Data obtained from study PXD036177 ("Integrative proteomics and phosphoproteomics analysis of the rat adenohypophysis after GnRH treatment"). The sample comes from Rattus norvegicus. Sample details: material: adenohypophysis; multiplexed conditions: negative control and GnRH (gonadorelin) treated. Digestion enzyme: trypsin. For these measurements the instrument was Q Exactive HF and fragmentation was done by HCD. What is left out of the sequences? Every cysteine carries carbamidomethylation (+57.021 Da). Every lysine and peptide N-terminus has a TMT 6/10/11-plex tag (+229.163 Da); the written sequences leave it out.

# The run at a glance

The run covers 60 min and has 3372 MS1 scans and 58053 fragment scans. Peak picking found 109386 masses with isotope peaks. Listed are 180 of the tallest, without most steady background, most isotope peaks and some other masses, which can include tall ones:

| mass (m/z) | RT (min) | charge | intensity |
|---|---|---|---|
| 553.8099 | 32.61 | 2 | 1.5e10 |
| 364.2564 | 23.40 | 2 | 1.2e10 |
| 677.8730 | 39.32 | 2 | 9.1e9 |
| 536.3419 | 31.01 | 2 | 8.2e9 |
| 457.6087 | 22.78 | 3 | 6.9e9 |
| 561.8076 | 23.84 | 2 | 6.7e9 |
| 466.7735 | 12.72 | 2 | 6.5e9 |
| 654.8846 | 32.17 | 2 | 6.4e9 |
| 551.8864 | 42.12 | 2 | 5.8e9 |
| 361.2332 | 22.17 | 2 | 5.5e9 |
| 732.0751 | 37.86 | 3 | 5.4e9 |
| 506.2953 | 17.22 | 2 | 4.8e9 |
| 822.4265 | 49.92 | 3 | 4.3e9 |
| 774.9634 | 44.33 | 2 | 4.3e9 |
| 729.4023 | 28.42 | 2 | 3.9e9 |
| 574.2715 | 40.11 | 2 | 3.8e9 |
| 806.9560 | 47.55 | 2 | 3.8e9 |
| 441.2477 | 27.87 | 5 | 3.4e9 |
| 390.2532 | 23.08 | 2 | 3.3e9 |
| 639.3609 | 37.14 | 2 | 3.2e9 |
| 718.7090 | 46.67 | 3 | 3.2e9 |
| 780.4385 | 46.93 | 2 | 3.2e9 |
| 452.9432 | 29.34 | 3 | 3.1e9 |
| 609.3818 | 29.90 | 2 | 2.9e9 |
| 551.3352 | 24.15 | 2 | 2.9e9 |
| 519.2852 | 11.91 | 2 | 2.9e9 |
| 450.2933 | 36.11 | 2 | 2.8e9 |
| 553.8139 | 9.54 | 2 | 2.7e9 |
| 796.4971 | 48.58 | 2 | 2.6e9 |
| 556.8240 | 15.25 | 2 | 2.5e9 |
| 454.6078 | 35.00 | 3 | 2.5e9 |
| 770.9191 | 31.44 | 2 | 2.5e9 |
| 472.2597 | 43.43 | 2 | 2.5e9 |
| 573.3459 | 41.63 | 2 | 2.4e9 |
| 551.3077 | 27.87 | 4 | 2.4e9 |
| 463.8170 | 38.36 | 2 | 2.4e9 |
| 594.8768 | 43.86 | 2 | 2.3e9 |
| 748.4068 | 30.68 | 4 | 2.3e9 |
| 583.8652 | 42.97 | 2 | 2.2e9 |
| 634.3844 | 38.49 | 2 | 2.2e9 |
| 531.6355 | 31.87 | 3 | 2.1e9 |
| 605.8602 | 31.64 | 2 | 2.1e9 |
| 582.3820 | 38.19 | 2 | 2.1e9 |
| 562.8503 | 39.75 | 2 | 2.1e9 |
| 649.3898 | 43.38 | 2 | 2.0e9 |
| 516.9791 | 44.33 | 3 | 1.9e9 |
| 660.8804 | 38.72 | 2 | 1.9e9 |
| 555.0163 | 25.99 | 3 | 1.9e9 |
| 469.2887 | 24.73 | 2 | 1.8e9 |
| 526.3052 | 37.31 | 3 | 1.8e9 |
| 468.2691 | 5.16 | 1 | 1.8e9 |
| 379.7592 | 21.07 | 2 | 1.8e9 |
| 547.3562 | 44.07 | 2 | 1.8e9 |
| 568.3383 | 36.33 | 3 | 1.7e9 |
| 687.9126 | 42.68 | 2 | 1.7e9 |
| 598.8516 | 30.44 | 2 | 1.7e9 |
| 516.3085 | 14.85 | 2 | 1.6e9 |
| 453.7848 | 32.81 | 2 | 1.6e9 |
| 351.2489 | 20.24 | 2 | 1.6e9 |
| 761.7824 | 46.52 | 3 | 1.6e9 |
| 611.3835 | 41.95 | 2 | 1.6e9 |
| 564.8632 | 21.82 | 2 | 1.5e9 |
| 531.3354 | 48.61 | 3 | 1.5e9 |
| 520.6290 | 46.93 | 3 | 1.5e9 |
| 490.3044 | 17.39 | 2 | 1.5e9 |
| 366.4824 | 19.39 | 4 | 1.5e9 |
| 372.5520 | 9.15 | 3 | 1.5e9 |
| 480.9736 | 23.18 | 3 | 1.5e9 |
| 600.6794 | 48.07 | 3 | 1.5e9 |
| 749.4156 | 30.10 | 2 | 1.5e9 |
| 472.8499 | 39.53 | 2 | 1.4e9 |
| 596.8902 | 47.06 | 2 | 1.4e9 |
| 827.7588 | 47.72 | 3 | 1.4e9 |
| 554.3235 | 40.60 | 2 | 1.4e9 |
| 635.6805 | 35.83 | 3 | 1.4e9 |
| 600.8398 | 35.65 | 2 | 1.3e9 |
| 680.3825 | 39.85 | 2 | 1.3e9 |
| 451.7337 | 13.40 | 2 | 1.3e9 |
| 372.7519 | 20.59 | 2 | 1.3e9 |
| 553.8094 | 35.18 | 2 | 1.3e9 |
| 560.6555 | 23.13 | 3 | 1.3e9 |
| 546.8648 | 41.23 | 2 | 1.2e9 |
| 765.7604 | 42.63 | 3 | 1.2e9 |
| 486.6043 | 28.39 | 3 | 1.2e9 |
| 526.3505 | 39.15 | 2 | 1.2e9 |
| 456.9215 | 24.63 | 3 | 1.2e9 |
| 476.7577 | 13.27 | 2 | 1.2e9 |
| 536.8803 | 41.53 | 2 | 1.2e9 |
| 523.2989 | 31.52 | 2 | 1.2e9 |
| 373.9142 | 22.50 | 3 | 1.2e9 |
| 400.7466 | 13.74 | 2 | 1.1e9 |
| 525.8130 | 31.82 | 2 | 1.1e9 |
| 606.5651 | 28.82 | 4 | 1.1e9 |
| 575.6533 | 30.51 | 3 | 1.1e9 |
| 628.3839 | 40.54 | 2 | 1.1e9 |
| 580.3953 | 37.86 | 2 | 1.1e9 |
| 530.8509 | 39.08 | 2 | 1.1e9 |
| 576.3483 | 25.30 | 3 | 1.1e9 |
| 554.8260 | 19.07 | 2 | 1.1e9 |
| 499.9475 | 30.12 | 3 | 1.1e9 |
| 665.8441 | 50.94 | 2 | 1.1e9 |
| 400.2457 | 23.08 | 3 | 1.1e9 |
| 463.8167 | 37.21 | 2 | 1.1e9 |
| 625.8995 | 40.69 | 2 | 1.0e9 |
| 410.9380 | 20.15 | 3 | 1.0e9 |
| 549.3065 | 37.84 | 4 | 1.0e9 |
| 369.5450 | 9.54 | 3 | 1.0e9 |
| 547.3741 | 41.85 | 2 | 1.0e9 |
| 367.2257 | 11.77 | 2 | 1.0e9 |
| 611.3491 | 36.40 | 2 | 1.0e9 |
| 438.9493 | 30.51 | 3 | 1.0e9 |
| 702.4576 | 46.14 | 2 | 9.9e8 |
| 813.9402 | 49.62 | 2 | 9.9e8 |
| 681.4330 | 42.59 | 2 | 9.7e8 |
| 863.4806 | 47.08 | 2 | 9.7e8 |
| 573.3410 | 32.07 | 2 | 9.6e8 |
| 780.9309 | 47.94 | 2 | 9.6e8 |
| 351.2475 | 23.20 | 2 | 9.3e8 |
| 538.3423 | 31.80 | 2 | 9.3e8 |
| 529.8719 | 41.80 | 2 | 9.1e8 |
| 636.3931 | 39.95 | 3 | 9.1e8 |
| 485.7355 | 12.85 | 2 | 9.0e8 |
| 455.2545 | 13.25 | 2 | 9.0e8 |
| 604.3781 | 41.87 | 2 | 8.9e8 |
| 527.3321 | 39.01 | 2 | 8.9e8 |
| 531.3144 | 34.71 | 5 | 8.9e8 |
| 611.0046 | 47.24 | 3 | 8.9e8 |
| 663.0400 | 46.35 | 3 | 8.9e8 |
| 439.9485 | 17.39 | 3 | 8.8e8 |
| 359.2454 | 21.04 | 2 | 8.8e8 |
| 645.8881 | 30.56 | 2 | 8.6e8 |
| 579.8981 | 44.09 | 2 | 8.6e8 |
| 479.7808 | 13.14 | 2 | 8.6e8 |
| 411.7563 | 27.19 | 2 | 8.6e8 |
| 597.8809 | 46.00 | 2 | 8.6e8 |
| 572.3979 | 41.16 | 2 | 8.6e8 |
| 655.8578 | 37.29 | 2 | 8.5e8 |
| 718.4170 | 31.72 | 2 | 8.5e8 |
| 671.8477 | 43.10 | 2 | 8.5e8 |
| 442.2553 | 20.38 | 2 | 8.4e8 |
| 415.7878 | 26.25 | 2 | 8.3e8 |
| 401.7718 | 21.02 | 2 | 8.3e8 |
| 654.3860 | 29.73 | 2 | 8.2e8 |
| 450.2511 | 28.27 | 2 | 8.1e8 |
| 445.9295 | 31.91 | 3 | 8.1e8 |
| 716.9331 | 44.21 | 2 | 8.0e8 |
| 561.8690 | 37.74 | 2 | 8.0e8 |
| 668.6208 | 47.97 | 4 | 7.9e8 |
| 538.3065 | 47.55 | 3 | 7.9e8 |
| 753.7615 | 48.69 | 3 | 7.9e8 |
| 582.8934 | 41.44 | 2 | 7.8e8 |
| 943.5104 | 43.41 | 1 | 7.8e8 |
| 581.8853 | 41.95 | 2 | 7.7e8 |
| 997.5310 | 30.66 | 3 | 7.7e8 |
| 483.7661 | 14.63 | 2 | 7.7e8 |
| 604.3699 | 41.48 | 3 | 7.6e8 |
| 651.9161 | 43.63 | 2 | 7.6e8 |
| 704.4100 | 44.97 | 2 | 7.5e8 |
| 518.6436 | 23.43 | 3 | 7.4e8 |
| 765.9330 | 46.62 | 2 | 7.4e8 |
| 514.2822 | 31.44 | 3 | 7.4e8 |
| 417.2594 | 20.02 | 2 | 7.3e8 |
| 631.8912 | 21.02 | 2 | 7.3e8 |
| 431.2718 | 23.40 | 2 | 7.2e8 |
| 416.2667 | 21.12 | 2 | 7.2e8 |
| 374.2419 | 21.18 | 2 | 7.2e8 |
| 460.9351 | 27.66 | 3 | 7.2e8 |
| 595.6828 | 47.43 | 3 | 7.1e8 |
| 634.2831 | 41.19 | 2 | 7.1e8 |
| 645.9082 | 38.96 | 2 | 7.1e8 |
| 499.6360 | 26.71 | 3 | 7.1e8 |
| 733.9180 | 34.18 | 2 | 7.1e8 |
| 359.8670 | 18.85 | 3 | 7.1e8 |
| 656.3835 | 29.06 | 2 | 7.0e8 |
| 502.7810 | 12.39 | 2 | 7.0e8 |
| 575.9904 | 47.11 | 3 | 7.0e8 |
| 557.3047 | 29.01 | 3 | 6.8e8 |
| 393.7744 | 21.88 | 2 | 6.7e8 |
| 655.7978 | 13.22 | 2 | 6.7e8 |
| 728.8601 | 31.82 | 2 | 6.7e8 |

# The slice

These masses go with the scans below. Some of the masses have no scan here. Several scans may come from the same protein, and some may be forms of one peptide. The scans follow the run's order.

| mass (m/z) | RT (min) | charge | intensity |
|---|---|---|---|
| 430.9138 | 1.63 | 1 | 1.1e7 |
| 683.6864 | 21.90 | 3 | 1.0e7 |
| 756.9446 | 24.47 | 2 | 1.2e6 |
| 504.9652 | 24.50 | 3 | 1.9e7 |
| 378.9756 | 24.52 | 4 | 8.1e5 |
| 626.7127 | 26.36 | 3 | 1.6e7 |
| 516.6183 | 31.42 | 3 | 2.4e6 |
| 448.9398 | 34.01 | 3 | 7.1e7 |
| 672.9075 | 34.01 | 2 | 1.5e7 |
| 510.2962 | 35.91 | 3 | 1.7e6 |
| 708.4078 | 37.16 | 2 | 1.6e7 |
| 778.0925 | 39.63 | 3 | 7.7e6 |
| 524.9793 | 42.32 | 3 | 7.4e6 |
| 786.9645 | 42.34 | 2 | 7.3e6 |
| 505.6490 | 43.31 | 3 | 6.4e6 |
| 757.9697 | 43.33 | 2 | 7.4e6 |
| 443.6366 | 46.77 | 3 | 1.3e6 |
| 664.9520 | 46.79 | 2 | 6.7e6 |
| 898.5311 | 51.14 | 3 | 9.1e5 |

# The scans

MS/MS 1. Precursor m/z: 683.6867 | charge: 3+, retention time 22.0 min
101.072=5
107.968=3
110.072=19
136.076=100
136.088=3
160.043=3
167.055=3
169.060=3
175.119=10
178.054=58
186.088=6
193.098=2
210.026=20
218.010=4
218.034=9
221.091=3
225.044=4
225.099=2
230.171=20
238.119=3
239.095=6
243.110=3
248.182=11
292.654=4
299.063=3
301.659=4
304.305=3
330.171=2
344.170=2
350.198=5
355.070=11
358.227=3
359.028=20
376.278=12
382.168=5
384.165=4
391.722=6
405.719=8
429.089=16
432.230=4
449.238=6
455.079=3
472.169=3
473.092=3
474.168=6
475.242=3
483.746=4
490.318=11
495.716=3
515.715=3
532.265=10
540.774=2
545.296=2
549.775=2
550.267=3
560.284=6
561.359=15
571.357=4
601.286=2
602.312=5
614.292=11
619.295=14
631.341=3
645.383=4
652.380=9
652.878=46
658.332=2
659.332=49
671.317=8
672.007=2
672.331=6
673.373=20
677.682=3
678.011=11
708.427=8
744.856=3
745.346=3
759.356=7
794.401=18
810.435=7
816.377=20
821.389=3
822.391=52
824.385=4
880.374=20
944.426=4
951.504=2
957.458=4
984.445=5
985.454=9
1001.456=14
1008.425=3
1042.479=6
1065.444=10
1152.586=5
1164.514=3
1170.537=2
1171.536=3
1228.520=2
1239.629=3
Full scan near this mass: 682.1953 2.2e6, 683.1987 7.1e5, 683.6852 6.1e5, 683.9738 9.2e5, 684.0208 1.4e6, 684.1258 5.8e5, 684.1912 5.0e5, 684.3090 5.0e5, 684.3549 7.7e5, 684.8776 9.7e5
Matched peaks: {"y1 +K": 376.278, "y2 +N": 490.318, "y3 +A": 561.359, "y4 +F": 708.427, "y6 +EN": 951.504, "y8 +SN": 1152.586, "y9 +S": 1239.629, "b2 +SD": 432.230, "b3 +Q": 560.284, "b4 +L": 673.373, "b5 +H": 810.435, "b5²⁺": 405.719, "b6²⁺ +S": 449.238, "b8²⁺ +SN": 549.775, "b9²⁺ +E": 614.292, "b10²⁺ +N": 671.317, "b11²⁺ +F": 744.856, "b7-H2O²⁺": 483.746, "b8-H2O²⁺": 540.774, "a4": 645.383, "parent-H2O³⁺": 677.682, "parent-NH3³⁺": 678.011, "Imm-Q": 101.072, "Imm-H": 110.072, "cleaved tag": 230.171}
Likeliest peptide: SDQLHSSNENFANK (very strong, 99%)
From: Similar to thyroid hormone receptor interactor 11 (LOC314393, A6JEJ2)

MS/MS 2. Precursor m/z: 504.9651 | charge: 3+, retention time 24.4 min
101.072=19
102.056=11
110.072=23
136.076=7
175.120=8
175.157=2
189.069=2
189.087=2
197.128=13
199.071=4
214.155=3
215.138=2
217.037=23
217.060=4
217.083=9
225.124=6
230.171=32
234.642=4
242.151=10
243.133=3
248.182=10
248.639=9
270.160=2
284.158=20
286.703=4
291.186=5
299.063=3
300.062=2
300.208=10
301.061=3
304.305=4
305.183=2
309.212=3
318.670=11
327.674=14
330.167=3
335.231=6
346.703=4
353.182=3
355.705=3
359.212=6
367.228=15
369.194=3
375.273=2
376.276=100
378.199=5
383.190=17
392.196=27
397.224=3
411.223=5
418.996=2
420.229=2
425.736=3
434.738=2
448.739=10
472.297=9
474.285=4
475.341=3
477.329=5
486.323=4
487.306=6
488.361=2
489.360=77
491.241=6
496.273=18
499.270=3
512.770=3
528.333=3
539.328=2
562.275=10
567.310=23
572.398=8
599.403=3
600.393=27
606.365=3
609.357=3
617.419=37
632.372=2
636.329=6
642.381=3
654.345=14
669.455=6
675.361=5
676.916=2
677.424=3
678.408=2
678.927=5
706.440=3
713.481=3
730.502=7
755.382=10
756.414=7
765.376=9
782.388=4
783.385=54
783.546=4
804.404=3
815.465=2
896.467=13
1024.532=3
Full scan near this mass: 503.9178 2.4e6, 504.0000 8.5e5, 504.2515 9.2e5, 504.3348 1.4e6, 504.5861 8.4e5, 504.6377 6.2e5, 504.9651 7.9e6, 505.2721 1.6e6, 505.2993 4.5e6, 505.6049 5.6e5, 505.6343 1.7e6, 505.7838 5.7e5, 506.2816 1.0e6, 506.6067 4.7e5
Matched peaks: {"y1 +K": 376.276, "y2 +I": 489.360, "y3 +Q": 617.419, "y3²⁺": 309.212, "y4 +L": 730.502, "b1 +H": 367.228, "b2 +E": 496.273, "b2²⁺": 248.639, "b3 +A": 567.310, "b3²⁺": 284.158, "b4 +S": 654.345, "b4²⁺": 327.674, "b5 +E": 783.385, "b5²⁺": 392.196, "b6 +L": 896.467, "b6²⁺": 448.739, "b7 +Q": 1024.532, "b7²⁺": 512.770, "y3-NH3": 600.393, "y4-NH3": 713.481, "b4-H2O": 636.329, "b4-H2O²⁺": 318.670, "b5-H2O": 765.376, "b5-H2O²⁺": 383.190, "int(SE-CO)": 189.087, "int(SE-H2O)": 199.071, "int(LQ-CO)": 214.155, "int(EL-CO)": 215.138, "int(SE)": 217.083, "int(EL-H2O)": 225.124, "int(LQ)": 242.151, "int(EL)": 243.133, "int(SEL)": 330.167, "Imm-Q": 101.072, "Imm-E": 102.056, "Imm-H": 110.072, "cleaved tag": 230.171}
Likeliest peptide: HEASELQIK (very strong, 99%)
From: Similar to thyroid hormone receptor interactor 11 (LOC314393, A6JEJ2)

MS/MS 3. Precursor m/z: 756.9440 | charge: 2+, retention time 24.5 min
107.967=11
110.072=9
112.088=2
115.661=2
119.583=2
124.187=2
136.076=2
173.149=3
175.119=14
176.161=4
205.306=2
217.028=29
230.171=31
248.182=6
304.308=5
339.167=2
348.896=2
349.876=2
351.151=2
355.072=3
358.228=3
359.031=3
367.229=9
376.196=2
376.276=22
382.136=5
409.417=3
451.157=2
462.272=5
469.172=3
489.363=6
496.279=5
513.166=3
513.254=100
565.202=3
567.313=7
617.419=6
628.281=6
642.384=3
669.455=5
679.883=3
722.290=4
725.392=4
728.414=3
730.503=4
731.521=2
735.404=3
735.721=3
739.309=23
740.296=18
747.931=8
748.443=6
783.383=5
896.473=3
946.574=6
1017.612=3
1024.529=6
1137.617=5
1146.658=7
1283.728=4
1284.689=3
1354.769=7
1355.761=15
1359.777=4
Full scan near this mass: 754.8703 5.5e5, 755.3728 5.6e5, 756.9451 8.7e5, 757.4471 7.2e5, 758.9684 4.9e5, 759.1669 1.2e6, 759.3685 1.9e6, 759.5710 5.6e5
Same neutral mass as scan 2, at another charge and at about the same time. Shared peaks include that scan's b3, b5, b6, b7, y1, y2, y3 and y4.
Matched peaks: {"y1 +K": 376.276, "y2 +I": 489.363, "y3 +Q": 617.419, "y4 +L": 730.503, "y6 +SE": 946.574, "y7 +A": 1017.612, "y8 +E": 1146.658, "b1 +H": 367.229, "b2 +E": 496.279, "b3 +A": 567.313, "b5 +SE": 783.383, "b6 +L": 896.473, "b7 +Q": 1024.529, "b8 +I": 1137.617, "parent-H2O²⁺": 747.931, "parent-NH3²⁺": 748.443, "Imm-H": 110.072, "cleaved tag": 230.171}
Likeliest peptide: HEASELQIK (very strong, 99%)
From: Similar to thyroid hormone receptor interactor 11 (LOC314393, A6JEJ2)

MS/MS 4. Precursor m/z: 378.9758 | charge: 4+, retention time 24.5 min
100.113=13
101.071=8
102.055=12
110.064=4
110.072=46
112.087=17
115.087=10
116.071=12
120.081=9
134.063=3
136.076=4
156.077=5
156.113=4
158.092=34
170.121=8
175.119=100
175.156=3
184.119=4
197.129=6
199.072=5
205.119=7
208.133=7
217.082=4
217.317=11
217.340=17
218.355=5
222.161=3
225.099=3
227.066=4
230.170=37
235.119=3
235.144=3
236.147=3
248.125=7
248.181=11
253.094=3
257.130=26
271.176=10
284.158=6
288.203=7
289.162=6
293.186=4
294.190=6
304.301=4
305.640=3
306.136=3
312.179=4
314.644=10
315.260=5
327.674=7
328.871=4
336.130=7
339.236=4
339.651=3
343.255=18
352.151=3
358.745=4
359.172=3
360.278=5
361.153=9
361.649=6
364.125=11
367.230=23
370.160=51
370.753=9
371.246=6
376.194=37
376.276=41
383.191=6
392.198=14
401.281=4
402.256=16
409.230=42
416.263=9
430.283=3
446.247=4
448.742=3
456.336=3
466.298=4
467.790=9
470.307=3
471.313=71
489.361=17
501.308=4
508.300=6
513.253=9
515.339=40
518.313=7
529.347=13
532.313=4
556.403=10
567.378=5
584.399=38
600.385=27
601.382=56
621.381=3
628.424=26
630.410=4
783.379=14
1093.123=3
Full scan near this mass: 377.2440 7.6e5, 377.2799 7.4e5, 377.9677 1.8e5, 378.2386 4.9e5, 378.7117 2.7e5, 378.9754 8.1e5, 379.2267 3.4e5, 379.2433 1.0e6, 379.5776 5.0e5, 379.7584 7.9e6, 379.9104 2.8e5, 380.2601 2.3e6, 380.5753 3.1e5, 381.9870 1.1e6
Same neutral mass as scan 2, in a different charge state and at about the same time. Shared peaks include that scan's b1, b3²⁺, b4²⁺, b5, b5²⁺, b6²⁺, y1 and y2.
Matched peaks: {"y1 +K": 376.276, "y2 +I": 489.361, "y5²⁺ +ELQ": 430.283, "b1 +H": 367.230, "b1²⁺": 184.119, "b3²⁺ +EA": 284.158, "b4²⁺ +S": 327.674, "b5 +E": 783.379, "b5²⁺": 392.198, "b6²⁺ +L": 448.742, "y3-NH3": 600.385, "b5-H2O²⁺": 383.191, "a1": 339.236, "Imm-Q": 101.071, "Imm-E": 102.055, "Imm-H": 110.072, "cleaved tag": 230.170}
Likeliest peptide: HEASELQIK (very strong, 99%)
From: Similar to thyroid hormone receptor interactor 11 (LOC314393, A6JEJ2)

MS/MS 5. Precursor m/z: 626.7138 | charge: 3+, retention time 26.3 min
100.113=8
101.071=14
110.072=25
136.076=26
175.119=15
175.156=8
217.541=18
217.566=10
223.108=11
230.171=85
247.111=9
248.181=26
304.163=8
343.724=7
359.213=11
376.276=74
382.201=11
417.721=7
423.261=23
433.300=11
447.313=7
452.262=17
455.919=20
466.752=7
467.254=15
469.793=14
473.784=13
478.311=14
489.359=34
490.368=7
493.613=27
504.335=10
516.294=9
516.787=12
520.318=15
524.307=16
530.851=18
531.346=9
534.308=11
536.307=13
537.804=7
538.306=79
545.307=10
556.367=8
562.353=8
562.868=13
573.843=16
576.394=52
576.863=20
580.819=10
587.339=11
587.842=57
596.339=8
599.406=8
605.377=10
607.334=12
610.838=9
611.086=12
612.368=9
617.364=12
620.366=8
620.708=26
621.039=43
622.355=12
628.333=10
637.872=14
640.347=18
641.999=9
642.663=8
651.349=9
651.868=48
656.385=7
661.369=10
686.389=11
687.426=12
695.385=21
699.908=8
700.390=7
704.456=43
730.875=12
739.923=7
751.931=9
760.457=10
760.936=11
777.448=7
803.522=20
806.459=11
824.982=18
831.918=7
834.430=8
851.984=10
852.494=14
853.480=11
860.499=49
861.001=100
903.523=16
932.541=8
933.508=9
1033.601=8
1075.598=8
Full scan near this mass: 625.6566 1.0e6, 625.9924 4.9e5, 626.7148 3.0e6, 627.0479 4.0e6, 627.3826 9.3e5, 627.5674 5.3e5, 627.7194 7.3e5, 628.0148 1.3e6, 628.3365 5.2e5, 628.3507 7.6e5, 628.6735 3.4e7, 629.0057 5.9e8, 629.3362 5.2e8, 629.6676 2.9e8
Matched peaks: {"y1 +K": 376.276, "y2 +L": 489.359, "y3 +S": 576.394, "y4 +Q": 704.456, "y5 +V": 803.522, "y7 +TE": 1033.601, "y9²⁺ +KE": 760.457, "b1 +E": 359.213, "b3²⁺ +KE": 423.261, "b4²⁺ +T": 473.784, "b5 +E": 1075.598, "b5²⁺": 538.306, "b6²⁺ +V": 587.842, "b7²⁺ +Q": 651.868, "b8²⁺ +S": 695.385, "b9²⁺ +L": 751.931, "y4-NH3": 687.426, "y4-H2O²⁺": 343.724, "b8-H2O²⁺": 686.389, "parent-H2O³⁺": 620.708, "parent-NH3³⁺": 621.039, "Imm-Q": 101.071, "cleaved tag": 230.171}
Likeliest peptide: EKETEVQSLK (very strong, 99%)
From: Similar to thyroid hormone receptor interactor 11 (LOC314393, A6JEJ2)

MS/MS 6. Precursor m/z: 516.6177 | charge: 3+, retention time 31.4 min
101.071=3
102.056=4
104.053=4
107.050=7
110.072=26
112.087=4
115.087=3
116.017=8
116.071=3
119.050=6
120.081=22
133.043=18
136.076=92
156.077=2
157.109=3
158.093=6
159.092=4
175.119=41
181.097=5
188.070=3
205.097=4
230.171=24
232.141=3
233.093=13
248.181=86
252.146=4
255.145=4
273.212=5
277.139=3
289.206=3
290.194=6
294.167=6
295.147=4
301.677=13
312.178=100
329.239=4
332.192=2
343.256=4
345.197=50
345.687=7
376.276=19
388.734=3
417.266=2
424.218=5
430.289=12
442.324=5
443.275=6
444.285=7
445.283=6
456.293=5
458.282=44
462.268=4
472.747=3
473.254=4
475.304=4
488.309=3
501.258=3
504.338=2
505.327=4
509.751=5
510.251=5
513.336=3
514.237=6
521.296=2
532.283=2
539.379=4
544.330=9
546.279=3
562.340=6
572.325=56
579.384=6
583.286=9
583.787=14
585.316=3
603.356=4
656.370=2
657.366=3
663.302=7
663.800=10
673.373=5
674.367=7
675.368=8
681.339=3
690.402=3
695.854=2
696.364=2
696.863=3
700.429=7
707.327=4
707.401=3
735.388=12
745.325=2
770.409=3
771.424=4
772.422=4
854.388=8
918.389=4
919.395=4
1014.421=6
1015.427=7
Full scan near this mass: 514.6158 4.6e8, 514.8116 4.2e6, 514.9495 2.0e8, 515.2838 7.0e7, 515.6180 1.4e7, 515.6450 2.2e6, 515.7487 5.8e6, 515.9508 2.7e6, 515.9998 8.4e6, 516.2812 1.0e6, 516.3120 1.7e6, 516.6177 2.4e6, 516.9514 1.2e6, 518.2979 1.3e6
Matched peaks: none made
Likeliest peptide: no confident match

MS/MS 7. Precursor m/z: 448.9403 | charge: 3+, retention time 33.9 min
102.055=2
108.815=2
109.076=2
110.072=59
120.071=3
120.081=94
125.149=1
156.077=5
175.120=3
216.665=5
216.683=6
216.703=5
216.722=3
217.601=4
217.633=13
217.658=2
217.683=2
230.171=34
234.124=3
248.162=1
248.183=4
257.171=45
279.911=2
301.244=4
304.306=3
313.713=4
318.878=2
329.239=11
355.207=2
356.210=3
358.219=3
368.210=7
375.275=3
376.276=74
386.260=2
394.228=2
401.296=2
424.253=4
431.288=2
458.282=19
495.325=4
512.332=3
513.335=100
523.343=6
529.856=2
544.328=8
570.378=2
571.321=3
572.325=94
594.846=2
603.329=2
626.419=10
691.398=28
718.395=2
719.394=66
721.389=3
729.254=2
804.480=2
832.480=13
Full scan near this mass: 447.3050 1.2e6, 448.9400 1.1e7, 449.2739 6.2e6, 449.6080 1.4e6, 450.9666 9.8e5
Matched peaks: {"y1 +K": 376.276, "y2 +H": 513.335, "y2²⁺": 257.171, "y3 +I": 626.419, "y3²⁺": 313.713, "b1 +V": 329.239, "b2 +E": 458.282, "b3 +N": 572.325, "b4 +F": 719.394, "b5 +I": 832.480, "y2-H2O": 495.325, "a1": 301.244, "a3": 544.328, "a4": 691.398, "a5": 804.480, "Imm-E": 102.055, "Imm-H": 110.072, "Imm-F": 120.081, "cleaved tag": 230.171}
Likeliest peptide: VENFIHK (very strong, 98%)
From: Phosphatidylinositol transfer protein alpha isoform (Pitpna, P16446)

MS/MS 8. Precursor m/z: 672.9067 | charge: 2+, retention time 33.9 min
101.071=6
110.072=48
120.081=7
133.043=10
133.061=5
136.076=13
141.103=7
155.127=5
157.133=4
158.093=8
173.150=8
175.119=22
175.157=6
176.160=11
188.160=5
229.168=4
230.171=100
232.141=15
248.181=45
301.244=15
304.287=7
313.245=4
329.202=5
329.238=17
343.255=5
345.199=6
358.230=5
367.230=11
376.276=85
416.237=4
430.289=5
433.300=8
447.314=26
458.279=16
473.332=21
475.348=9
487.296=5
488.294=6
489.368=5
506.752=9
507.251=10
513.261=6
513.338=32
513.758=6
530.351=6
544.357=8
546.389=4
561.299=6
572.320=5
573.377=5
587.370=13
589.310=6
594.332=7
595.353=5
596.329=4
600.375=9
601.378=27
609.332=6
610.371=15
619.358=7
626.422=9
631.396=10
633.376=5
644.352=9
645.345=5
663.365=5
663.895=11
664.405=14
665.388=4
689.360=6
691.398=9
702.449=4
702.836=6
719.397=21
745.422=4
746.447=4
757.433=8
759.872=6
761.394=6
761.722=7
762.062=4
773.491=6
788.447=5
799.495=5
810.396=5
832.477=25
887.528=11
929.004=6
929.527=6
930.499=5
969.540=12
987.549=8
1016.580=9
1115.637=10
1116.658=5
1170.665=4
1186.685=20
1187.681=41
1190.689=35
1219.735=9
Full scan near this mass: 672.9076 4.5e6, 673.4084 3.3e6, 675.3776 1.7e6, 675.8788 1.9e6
Same neutral mass as scan 7, in a different charge state and at about the same time. Recurring here: that scan's b1, b2, b3, b4, b5, y1, y2 and y3.
Matched peaks: {"y1 +K": 376.276, "y2 +H": 513.338, "y3 +I": 626.422, "y4 +F": 773.491, "y5 +N": 887.528, "y6 +E": 1016.580, "b1 +V": 329.238, "b2 +E": 458.279, "b3 +N": 572.320, "b4 +F": 719.397, "b5 +I": 832.477, "b6 +H": 969.540, "a1": 301.244, "a2": 430.289, "a4": 691.398, "parent-H2O²⁺": 663.895, "parent-NH3²⁺": 664.405, "Imm-H": 110.072, "Imm-F": 120.081, "cleaved tag": 230.171}
Likeliest peptide: VENFIHK (very strong, 99%)
From: Phosphatidylinositol transfer protein alpha isoform (Pitpna, P16446)

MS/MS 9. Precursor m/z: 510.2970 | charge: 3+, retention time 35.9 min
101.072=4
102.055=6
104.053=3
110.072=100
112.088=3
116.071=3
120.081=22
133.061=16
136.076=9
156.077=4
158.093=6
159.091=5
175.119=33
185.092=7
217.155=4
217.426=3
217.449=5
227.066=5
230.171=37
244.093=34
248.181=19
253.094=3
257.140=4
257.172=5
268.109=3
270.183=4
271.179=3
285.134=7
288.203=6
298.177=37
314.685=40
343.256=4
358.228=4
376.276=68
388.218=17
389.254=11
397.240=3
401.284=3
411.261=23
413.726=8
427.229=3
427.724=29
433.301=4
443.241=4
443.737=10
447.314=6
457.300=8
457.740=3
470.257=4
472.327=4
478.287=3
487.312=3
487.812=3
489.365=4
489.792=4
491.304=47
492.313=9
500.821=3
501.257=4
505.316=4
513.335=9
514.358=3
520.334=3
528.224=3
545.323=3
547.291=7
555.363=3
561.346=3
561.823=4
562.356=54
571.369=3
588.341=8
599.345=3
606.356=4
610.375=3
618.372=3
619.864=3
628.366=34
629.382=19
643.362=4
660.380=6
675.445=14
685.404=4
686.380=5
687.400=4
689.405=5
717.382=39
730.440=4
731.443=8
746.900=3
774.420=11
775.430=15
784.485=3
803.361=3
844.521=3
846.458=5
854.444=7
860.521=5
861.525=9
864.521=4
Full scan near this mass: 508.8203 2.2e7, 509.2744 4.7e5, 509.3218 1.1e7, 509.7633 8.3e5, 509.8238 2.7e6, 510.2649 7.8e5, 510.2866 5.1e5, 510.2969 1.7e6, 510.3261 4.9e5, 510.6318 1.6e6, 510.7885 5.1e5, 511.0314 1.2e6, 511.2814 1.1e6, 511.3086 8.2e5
Matched peaks: {"y1 +K": 376.276, "y2 +W": 562.356, "y3 +I": 675.445, "b1 +Q": 358.228, "b2 +V": 457.300, "b3 +M": 588.341, "b4 +E": 717.382, "b5 +H": 854.444, "b5²⁺": 427.724, "y2-NH3": 545.323, "Imm-Q": 101.072, "Imm-E": 102.055, "Imm-M": 104.053, "Imm-H": 110.072, "Imm-W": 159.091, "cleaved tag": 230.171}
Likeliest peptide: QVMEHIWK (very strong, 99%)
From: RCG56527, isoform CRA_b (rCG_56527, A6IBB8)

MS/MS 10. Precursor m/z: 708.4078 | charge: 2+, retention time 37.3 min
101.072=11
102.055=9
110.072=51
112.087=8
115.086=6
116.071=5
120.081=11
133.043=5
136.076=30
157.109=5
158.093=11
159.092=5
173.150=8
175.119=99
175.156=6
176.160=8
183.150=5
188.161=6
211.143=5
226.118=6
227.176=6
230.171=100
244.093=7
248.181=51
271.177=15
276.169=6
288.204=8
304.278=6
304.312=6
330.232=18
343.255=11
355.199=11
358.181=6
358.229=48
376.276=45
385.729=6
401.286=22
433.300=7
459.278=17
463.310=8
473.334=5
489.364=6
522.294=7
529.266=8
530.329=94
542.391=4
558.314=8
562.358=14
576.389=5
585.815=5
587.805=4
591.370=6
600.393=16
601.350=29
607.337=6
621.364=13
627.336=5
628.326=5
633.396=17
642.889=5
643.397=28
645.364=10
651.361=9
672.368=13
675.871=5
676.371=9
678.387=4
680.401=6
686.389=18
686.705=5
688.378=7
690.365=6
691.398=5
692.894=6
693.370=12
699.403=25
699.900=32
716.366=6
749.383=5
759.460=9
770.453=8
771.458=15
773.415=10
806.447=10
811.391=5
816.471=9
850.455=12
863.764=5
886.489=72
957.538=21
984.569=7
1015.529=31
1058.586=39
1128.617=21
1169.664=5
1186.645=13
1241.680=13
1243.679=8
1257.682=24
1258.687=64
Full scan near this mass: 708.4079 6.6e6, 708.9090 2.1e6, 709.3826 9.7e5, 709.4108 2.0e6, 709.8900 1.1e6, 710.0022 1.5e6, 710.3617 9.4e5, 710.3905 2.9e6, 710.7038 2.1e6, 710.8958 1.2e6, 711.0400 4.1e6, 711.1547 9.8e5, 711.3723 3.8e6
Matched peaks: {"y1 +R": 175.119, "y2 +L": 288.204, "y3 +L": 401.286, "y4 +E": 530.329, "y5 +D": 645.364, "y6 +Q": 773.415, "y8 +AL": 957.538, "y9 +T": 1058.586, "b1 +Q": 358.229, "b2 +T": 459.278, "b4 +AL": 643.397, "b5 +Q": 771.458, "b6 +D": 886.489, "b7 +E": 1015.529, "b8 +L": 1128.617, "y1-H2O": 157.109, "y1-NH3": 158.093, "y2-NH3": 271.177, "y5-NH3": 628.326, "a1": 330.232, "parent-H2O²⁺": 699.403, "parent-NH3²⁺": 699.900, "int(LL)": 227.176, "int(QD)": 244.093, "Imm-Q": 101.072, "Imm-E": 102.055, "Imm-R-NH3": 112.087, "cleaved tag": 230.171}
Likeliest peptide: QTALQDELLR (very strong, 99%)
From: Similar to thyroid hormone receptor interactor 11 (LOC314393, A6JEJ2)

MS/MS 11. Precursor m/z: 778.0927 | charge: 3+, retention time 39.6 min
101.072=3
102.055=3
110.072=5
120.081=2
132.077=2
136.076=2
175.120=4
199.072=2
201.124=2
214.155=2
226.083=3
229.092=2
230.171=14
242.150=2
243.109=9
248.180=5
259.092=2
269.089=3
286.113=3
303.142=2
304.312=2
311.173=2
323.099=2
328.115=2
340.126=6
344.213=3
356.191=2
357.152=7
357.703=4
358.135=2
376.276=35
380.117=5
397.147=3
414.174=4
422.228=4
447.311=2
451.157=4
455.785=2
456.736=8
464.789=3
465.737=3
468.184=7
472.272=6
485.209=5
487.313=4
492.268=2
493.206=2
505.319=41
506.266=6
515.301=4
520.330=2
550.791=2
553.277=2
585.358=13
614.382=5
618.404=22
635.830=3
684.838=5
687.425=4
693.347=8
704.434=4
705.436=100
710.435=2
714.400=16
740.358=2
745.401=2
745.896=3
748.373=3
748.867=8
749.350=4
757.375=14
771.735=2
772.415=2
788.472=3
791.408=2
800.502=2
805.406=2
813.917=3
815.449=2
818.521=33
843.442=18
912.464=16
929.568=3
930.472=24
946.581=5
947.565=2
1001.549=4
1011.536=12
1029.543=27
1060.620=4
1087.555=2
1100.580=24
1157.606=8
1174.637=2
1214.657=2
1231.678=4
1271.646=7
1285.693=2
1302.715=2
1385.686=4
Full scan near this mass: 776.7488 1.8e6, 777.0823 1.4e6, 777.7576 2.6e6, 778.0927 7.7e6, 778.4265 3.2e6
Matched peaks: {"y1 +K": 376.276, "y2 +E": 505.319, "y3 +L": 618.404, "y4 +S": 705.436, "y5 +I": 818.521, "y6 +Q": 946.581, "y7 +N": 1060.620, "y9 +GN": 1231.678, "y10 +A": 1302.715, "b1 +N": 344.213, "b2 +Q": 472.272, "b3 +L": 585.358, "b4 +E": 714.400, "b5 +E": 843.442, "b6 +S": 930.472, "b7 +V": 1029.543, "b8 +A": 1100.580, "b9 +G": 1157.606, "b10 +N": 1271.646, "b11 +N": 1385.686, "y2-H2O": 487.313, "y4-H2O": 687.425, "y5-H2O": 800.502, "y6-H2O²⁺": 464.789, "y9-NH3": 1214.657, "y10-NH3": 1285.693, "b6-H2O": 912.464, "b7-H2O": 1011.536, "a5": 815.449, "a7": 1001.549, "int(IS)": 201.124, "int(QL-CO)": 214.155, "int(NN)": 229.092, "int(QL)": 242.150, "int(NQ)": 243.109, "int(EE)": 259.092, "int(GNN)": 286.113, "int(NQI)": 356.191, "int(NNQ)": 357.152, "int(GNNQ)": 414.174, "Imm-Q": 101.072, "Imm-E": 102.055, "cleaved tag": 230.171}
Likeliest peptide: NQLEESVAGNNQISLEK with an M+1 precursor (very strong, 99%)
From: Similar to thyroid hormone receptor interactor 11 (LOC314393, A6JEJ2)

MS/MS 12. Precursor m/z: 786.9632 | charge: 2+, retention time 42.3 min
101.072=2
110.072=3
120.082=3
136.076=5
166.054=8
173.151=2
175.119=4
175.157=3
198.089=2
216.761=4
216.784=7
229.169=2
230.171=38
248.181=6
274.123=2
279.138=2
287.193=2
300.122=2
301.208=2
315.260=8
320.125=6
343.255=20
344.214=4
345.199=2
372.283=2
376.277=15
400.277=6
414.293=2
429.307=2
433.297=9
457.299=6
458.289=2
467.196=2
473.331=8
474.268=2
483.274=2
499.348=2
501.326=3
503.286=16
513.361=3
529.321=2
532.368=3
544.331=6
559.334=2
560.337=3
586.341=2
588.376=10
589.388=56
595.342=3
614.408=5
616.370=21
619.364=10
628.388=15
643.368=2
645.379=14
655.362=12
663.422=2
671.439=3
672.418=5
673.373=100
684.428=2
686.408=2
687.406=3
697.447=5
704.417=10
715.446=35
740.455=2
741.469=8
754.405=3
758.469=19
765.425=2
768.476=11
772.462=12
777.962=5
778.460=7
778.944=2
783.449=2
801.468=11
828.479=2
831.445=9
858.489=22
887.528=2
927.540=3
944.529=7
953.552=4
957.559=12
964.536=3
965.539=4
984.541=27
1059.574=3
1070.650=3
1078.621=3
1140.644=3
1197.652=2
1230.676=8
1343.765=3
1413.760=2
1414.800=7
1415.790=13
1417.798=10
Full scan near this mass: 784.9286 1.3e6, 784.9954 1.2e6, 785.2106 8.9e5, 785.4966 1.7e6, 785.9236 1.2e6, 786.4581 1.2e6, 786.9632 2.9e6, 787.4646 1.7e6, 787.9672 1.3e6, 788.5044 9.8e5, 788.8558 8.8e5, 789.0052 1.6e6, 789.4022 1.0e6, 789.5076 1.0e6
Matched peaks: {"y1 +K": 376.277, "y2 +G": 433.297, "y3 +V": 532.368, "y4 +G": 589.388, "y5 +N[Deamidated]": 704.417, "y6 +P": 801.468, "y7 +G": 858.489, "y8 +V": 957.559, "y9 +I": 1070.650, "y10 +C": 1230.676, "b1 +I": 343.255, "b2 +C": 503.286, "b3 +I": 616.370, "b4 +V": 715.446, "b5 +G": 772.462, "b7 +PN[Deamidated]": 984.541, "b10 +GVG": 1197.652, "a1": 315.260, "a3": 588.376, "parent-H2O²⁺": 777.962, "cleaved tag": 230.171, "parent-H2O²⁺+i": 778.460}
Likeliest peptide: ICIVGPN[Deamidated]GVGK (very strong, 99%)
From: ATP-binding cassette sub-family F member 1 (Abcf1, Q6MG08)

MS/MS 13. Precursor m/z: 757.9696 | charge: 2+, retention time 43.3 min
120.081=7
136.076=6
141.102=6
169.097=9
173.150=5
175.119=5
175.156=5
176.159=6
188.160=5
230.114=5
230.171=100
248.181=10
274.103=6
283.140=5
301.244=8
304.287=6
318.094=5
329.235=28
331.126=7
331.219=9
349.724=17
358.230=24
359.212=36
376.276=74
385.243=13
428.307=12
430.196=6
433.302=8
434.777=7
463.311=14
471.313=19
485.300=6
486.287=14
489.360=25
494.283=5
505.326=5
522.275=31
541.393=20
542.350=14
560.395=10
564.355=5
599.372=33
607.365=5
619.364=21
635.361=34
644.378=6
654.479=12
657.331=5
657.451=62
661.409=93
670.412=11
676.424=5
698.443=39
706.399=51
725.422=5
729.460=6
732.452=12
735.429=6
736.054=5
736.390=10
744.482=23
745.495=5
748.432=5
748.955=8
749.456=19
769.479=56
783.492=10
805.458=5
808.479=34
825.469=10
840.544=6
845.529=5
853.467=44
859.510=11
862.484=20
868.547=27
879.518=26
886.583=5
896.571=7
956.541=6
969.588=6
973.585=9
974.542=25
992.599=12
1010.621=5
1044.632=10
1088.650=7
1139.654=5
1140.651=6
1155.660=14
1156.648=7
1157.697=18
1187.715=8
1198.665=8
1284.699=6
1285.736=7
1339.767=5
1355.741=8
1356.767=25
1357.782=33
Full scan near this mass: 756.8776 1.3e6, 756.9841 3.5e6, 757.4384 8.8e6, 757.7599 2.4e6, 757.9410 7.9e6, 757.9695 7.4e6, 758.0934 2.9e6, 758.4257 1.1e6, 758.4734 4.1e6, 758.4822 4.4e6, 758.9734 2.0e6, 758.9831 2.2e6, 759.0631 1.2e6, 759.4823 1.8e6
Matched peaks: {"y1 +K": 376.276, "y2 +E": 505.326, "y3 +N": 619.364, "y4 +I": 732.452, "y5 +L": 845.529, "y6 +Q": 973.585, "y7 +A": 1044.632, "y8 +L": 1157.697, "b1 +Q": 358.230, "b2 +L": 471.313, "b3 +A": 542.350, "b4 +Q": 670.412, "b5 +L": 783.492, "b6 +I": 896.571, "b7 +N": 1010.621, "b8 +E": 1139.654, "b7-H2O": 992.599, "parent-H2O²⁺": 748.955, "parent-NH3²⁺": 749.456, "cleaved tag": 230.171, "b8+i": 1140.651}
Likeliest peptide: QLAQLINEK (very strong, 99%)
From: Similar to thyroid hormone receptor interactor 11 (LOC314393, A6JEJ2)
Likely interfering peptide: EYLAFPTSK, charge 2, m/z 757.44; its peaks: y2 463.311, b2 522.275, y3 564.355, b3 635.361, y4 661.409, b4 706.399, y5 808.479, b5 853.467, y6 879.518, y8 1155.660

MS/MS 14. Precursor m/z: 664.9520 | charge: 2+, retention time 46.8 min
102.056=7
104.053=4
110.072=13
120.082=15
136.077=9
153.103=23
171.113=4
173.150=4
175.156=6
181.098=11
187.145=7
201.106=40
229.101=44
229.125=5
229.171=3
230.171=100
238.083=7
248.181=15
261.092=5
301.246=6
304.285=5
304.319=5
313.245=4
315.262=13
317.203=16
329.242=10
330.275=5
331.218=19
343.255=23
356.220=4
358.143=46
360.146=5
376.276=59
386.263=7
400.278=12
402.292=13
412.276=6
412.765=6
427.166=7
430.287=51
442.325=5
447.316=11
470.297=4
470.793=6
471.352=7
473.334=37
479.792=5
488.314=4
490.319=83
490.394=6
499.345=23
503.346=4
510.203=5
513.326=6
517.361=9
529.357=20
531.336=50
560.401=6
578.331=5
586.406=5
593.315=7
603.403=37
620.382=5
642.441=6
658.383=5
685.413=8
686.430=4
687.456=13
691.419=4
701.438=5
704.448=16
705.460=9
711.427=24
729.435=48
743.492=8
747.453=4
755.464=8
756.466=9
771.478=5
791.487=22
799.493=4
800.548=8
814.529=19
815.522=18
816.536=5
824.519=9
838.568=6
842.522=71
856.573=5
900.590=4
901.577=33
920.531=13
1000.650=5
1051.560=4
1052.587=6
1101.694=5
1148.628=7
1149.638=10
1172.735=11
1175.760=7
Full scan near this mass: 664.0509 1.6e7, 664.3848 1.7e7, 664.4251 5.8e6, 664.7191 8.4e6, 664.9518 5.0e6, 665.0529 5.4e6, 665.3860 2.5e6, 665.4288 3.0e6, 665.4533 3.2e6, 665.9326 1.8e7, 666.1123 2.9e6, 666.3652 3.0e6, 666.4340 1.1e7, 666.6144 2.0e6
Matched peaks: {"y1 +K": 376.276, "y2 +P": 473.334, "y4 +TI": 687.456, "y5 +L": 800.548, "b1 +S": 317.203, "b2 +I": 430.287, "b3 +V": 529.357, "b4 +L": 642.441, "b5 +T": 743.492, "b6 +I": 856.573, "b2-H2O": 412.276, "b6-H2O": 838.568, "a2": 402.292, "cleaved tag": 230.171}
Likeliest peptide: SIVLTIPK (very strong, 99%)
From: Coagulation factor XIII A chain (F13a1, A6J7C8)
Likely interfering peptide: SLTPTLPMESTLNK, charge 3, m/z 664.05; its peaks: y2 490.319, b3 531.336, y3 603.403, y4 704.448, b5 729.435, y5 791.487, b6 842.522, y6 920.531, y8 1148.628

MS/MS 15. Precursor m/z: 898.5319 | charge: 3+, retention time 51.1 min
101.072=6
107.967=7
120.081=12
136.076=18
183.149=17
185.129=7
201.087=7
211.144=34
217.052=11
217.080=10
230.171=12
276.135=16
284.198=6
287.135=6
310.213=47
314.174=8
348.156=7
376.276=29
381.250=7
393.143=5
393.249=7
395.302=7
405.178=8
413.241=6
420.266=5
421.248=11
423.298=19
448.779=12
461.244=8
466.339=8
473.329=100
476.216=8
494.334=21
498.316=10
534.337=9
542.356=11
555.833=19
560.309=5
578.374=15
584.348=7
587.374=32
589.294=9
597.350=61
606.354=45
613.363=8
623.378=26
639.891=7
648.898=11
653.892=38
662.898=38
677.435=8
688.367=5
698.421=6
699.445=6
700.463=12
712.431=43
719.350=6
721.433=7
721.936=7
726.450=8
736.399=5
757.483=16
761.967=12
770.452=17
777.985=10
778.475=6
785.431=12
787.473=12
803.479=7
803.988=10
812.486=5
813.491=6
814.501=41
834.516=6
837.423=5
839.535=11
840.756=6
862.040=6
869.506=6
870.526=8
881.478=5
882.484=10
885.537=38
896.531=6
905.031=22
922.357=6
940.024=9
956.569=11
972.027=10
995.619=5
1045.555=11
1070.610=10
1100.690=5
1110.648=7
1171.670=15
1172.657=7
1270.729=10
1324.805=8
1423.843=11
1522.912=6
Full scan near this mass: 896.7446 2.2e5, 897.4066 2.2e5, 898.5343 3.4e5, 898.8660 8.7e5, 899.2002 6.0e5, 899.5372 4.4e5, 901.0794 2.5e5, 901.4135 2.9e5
Matched peaks: {"y1 +K": 376.276, "y2 +P": 473.329, "y3 +N": 587.374, "y4 +L": 700.463, "y5 +G": 757.483, "y6 +G": 814.501, "y7 +A": 885.537, "y8 +A": 956.569, "y9 +N": 1070.610, "y10 +T": 1171.670, "y11 +V": 1270.729, "b3 +VFH": 613.363, "b4 +L": 726.450, "b5 +L": 839.535, "b5²⁺": 420.266, "b6²⁺ +G": 448.779, "b7 +V": 995.619, "b7²⁺": 498.316, "b8 +D": 1110.648, "b8²⁺": 555.833, "b9²⁺ +T": 606.354, "b10 +L": 1324.805, "b10²⁺": 662.898, "b11 +V": 1423.843, "b11²⁺": 712.431, "b12 +V": 1522.912, "b12²⁺": 761.967, "b13²⁺ +T": 812.486, "b14²⁺ +N": 869.506, "b15²⁺ +A": 905.031, "b9-H2O²⁺": 597.350, "b10-H2O²⁺": 653.892, "b13-H2O²⁺": 803.479, "b15-NH3²⁺": 896.531, "int(DT)": 217.080, "int(LLG)": 284.198, "int(TNA)": 287.135, "Imm-F": 120.081, "cleaved tag": 230.171, "b13-H2O²⁺+i": 803.988}
Likeliest peptide: VFHLLGVDTLVVTNAAGGLNPK (very strong, 99%)
From: Purine nucleoside phosphorylase (Pnp, P85973)

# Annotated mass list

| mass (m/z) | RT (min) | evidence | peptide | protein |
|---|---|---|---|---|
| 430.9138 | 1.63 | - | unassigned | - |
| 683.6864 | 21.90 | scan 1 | SDQLHSSNENFANK | Similar to thyroid hormone receptor interactor 11 (A6JEJ2) |
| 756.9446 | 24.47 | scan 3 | HEASELQIK | Similar to thyroid hormone receptor interactor 11 (A6JEJ2) |
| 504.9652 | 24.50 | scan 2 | HEASELQIK | Similar to thyroid hormone receptor interactor 11 (A6JEJ2) |
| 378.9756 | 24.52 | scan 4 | HEASELQIK | Similar to thyroid hormone receptor interactor 11 (A6JEJ2) |
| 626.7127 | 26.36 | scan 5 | EKETEVQSLK | Similar to thyroid hormone receptor interactor 11 (A6JEJ2) |
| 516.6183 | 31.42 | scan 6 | unassigned | - |
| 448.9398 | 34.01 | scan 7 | VENFIHK | Pitpna |
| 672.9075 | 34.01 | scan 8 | VENFIHK | Pitpna |
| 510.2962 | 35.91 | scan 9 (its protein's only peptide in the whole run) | QVMEHIWK | RCG56527, isoform CRA_b (A6IBB8) (rests on one peptide) |
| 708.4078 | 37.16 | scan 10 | QTALQDELLR | Similar to thyroid hormone receptor interactor 11 (A6JEJ2) |
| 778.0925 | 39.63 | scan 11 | NQLEESVAGNNQISLEK with an M+1 precursor | Similar to thyroid hormone receptor interactor 11 (A6JEJ2) |
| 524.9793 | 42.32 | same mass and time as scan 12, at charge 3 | ICIVGPN[Deamidated]GVGK | Abcf1 |
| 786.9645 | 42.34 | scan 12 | ICIVGPN[Deamidated]GVGK | Abcf1 |
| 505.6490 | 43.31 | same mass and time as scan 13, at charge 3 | QLAQLINEK | Similar to thyroid hormone receptor interactor 11 (A6JEJ2) |
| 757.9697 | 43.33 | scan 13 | QLAQLINEK | Similar to thyroid hormone receptor interactor 11 (A6JEJ2) |
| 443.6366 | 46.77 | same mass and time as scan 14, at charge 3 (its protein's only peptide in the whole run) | SIVLTIPK | F13a1 (rests on one peptide) |
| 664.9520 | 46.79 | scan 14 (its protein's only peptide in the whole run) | SIVLTIPK | F13a1 (rests on one peptide) |
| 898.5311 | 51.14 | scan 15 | VFHLLGVDTLVVTNAAGGLNPK | Pnp |

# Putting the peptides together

- Scans 1, 2, 3, 4, 5, 10, 11 and 13: 6 peptides of Similar to thyroid hormone receptor interactor 11 (LOC314393, A6JEJ2). These scans cover residues 52-60, 84-93, 614-623, 659-675, 770-778 and 1385-1398 of its 1836 residues.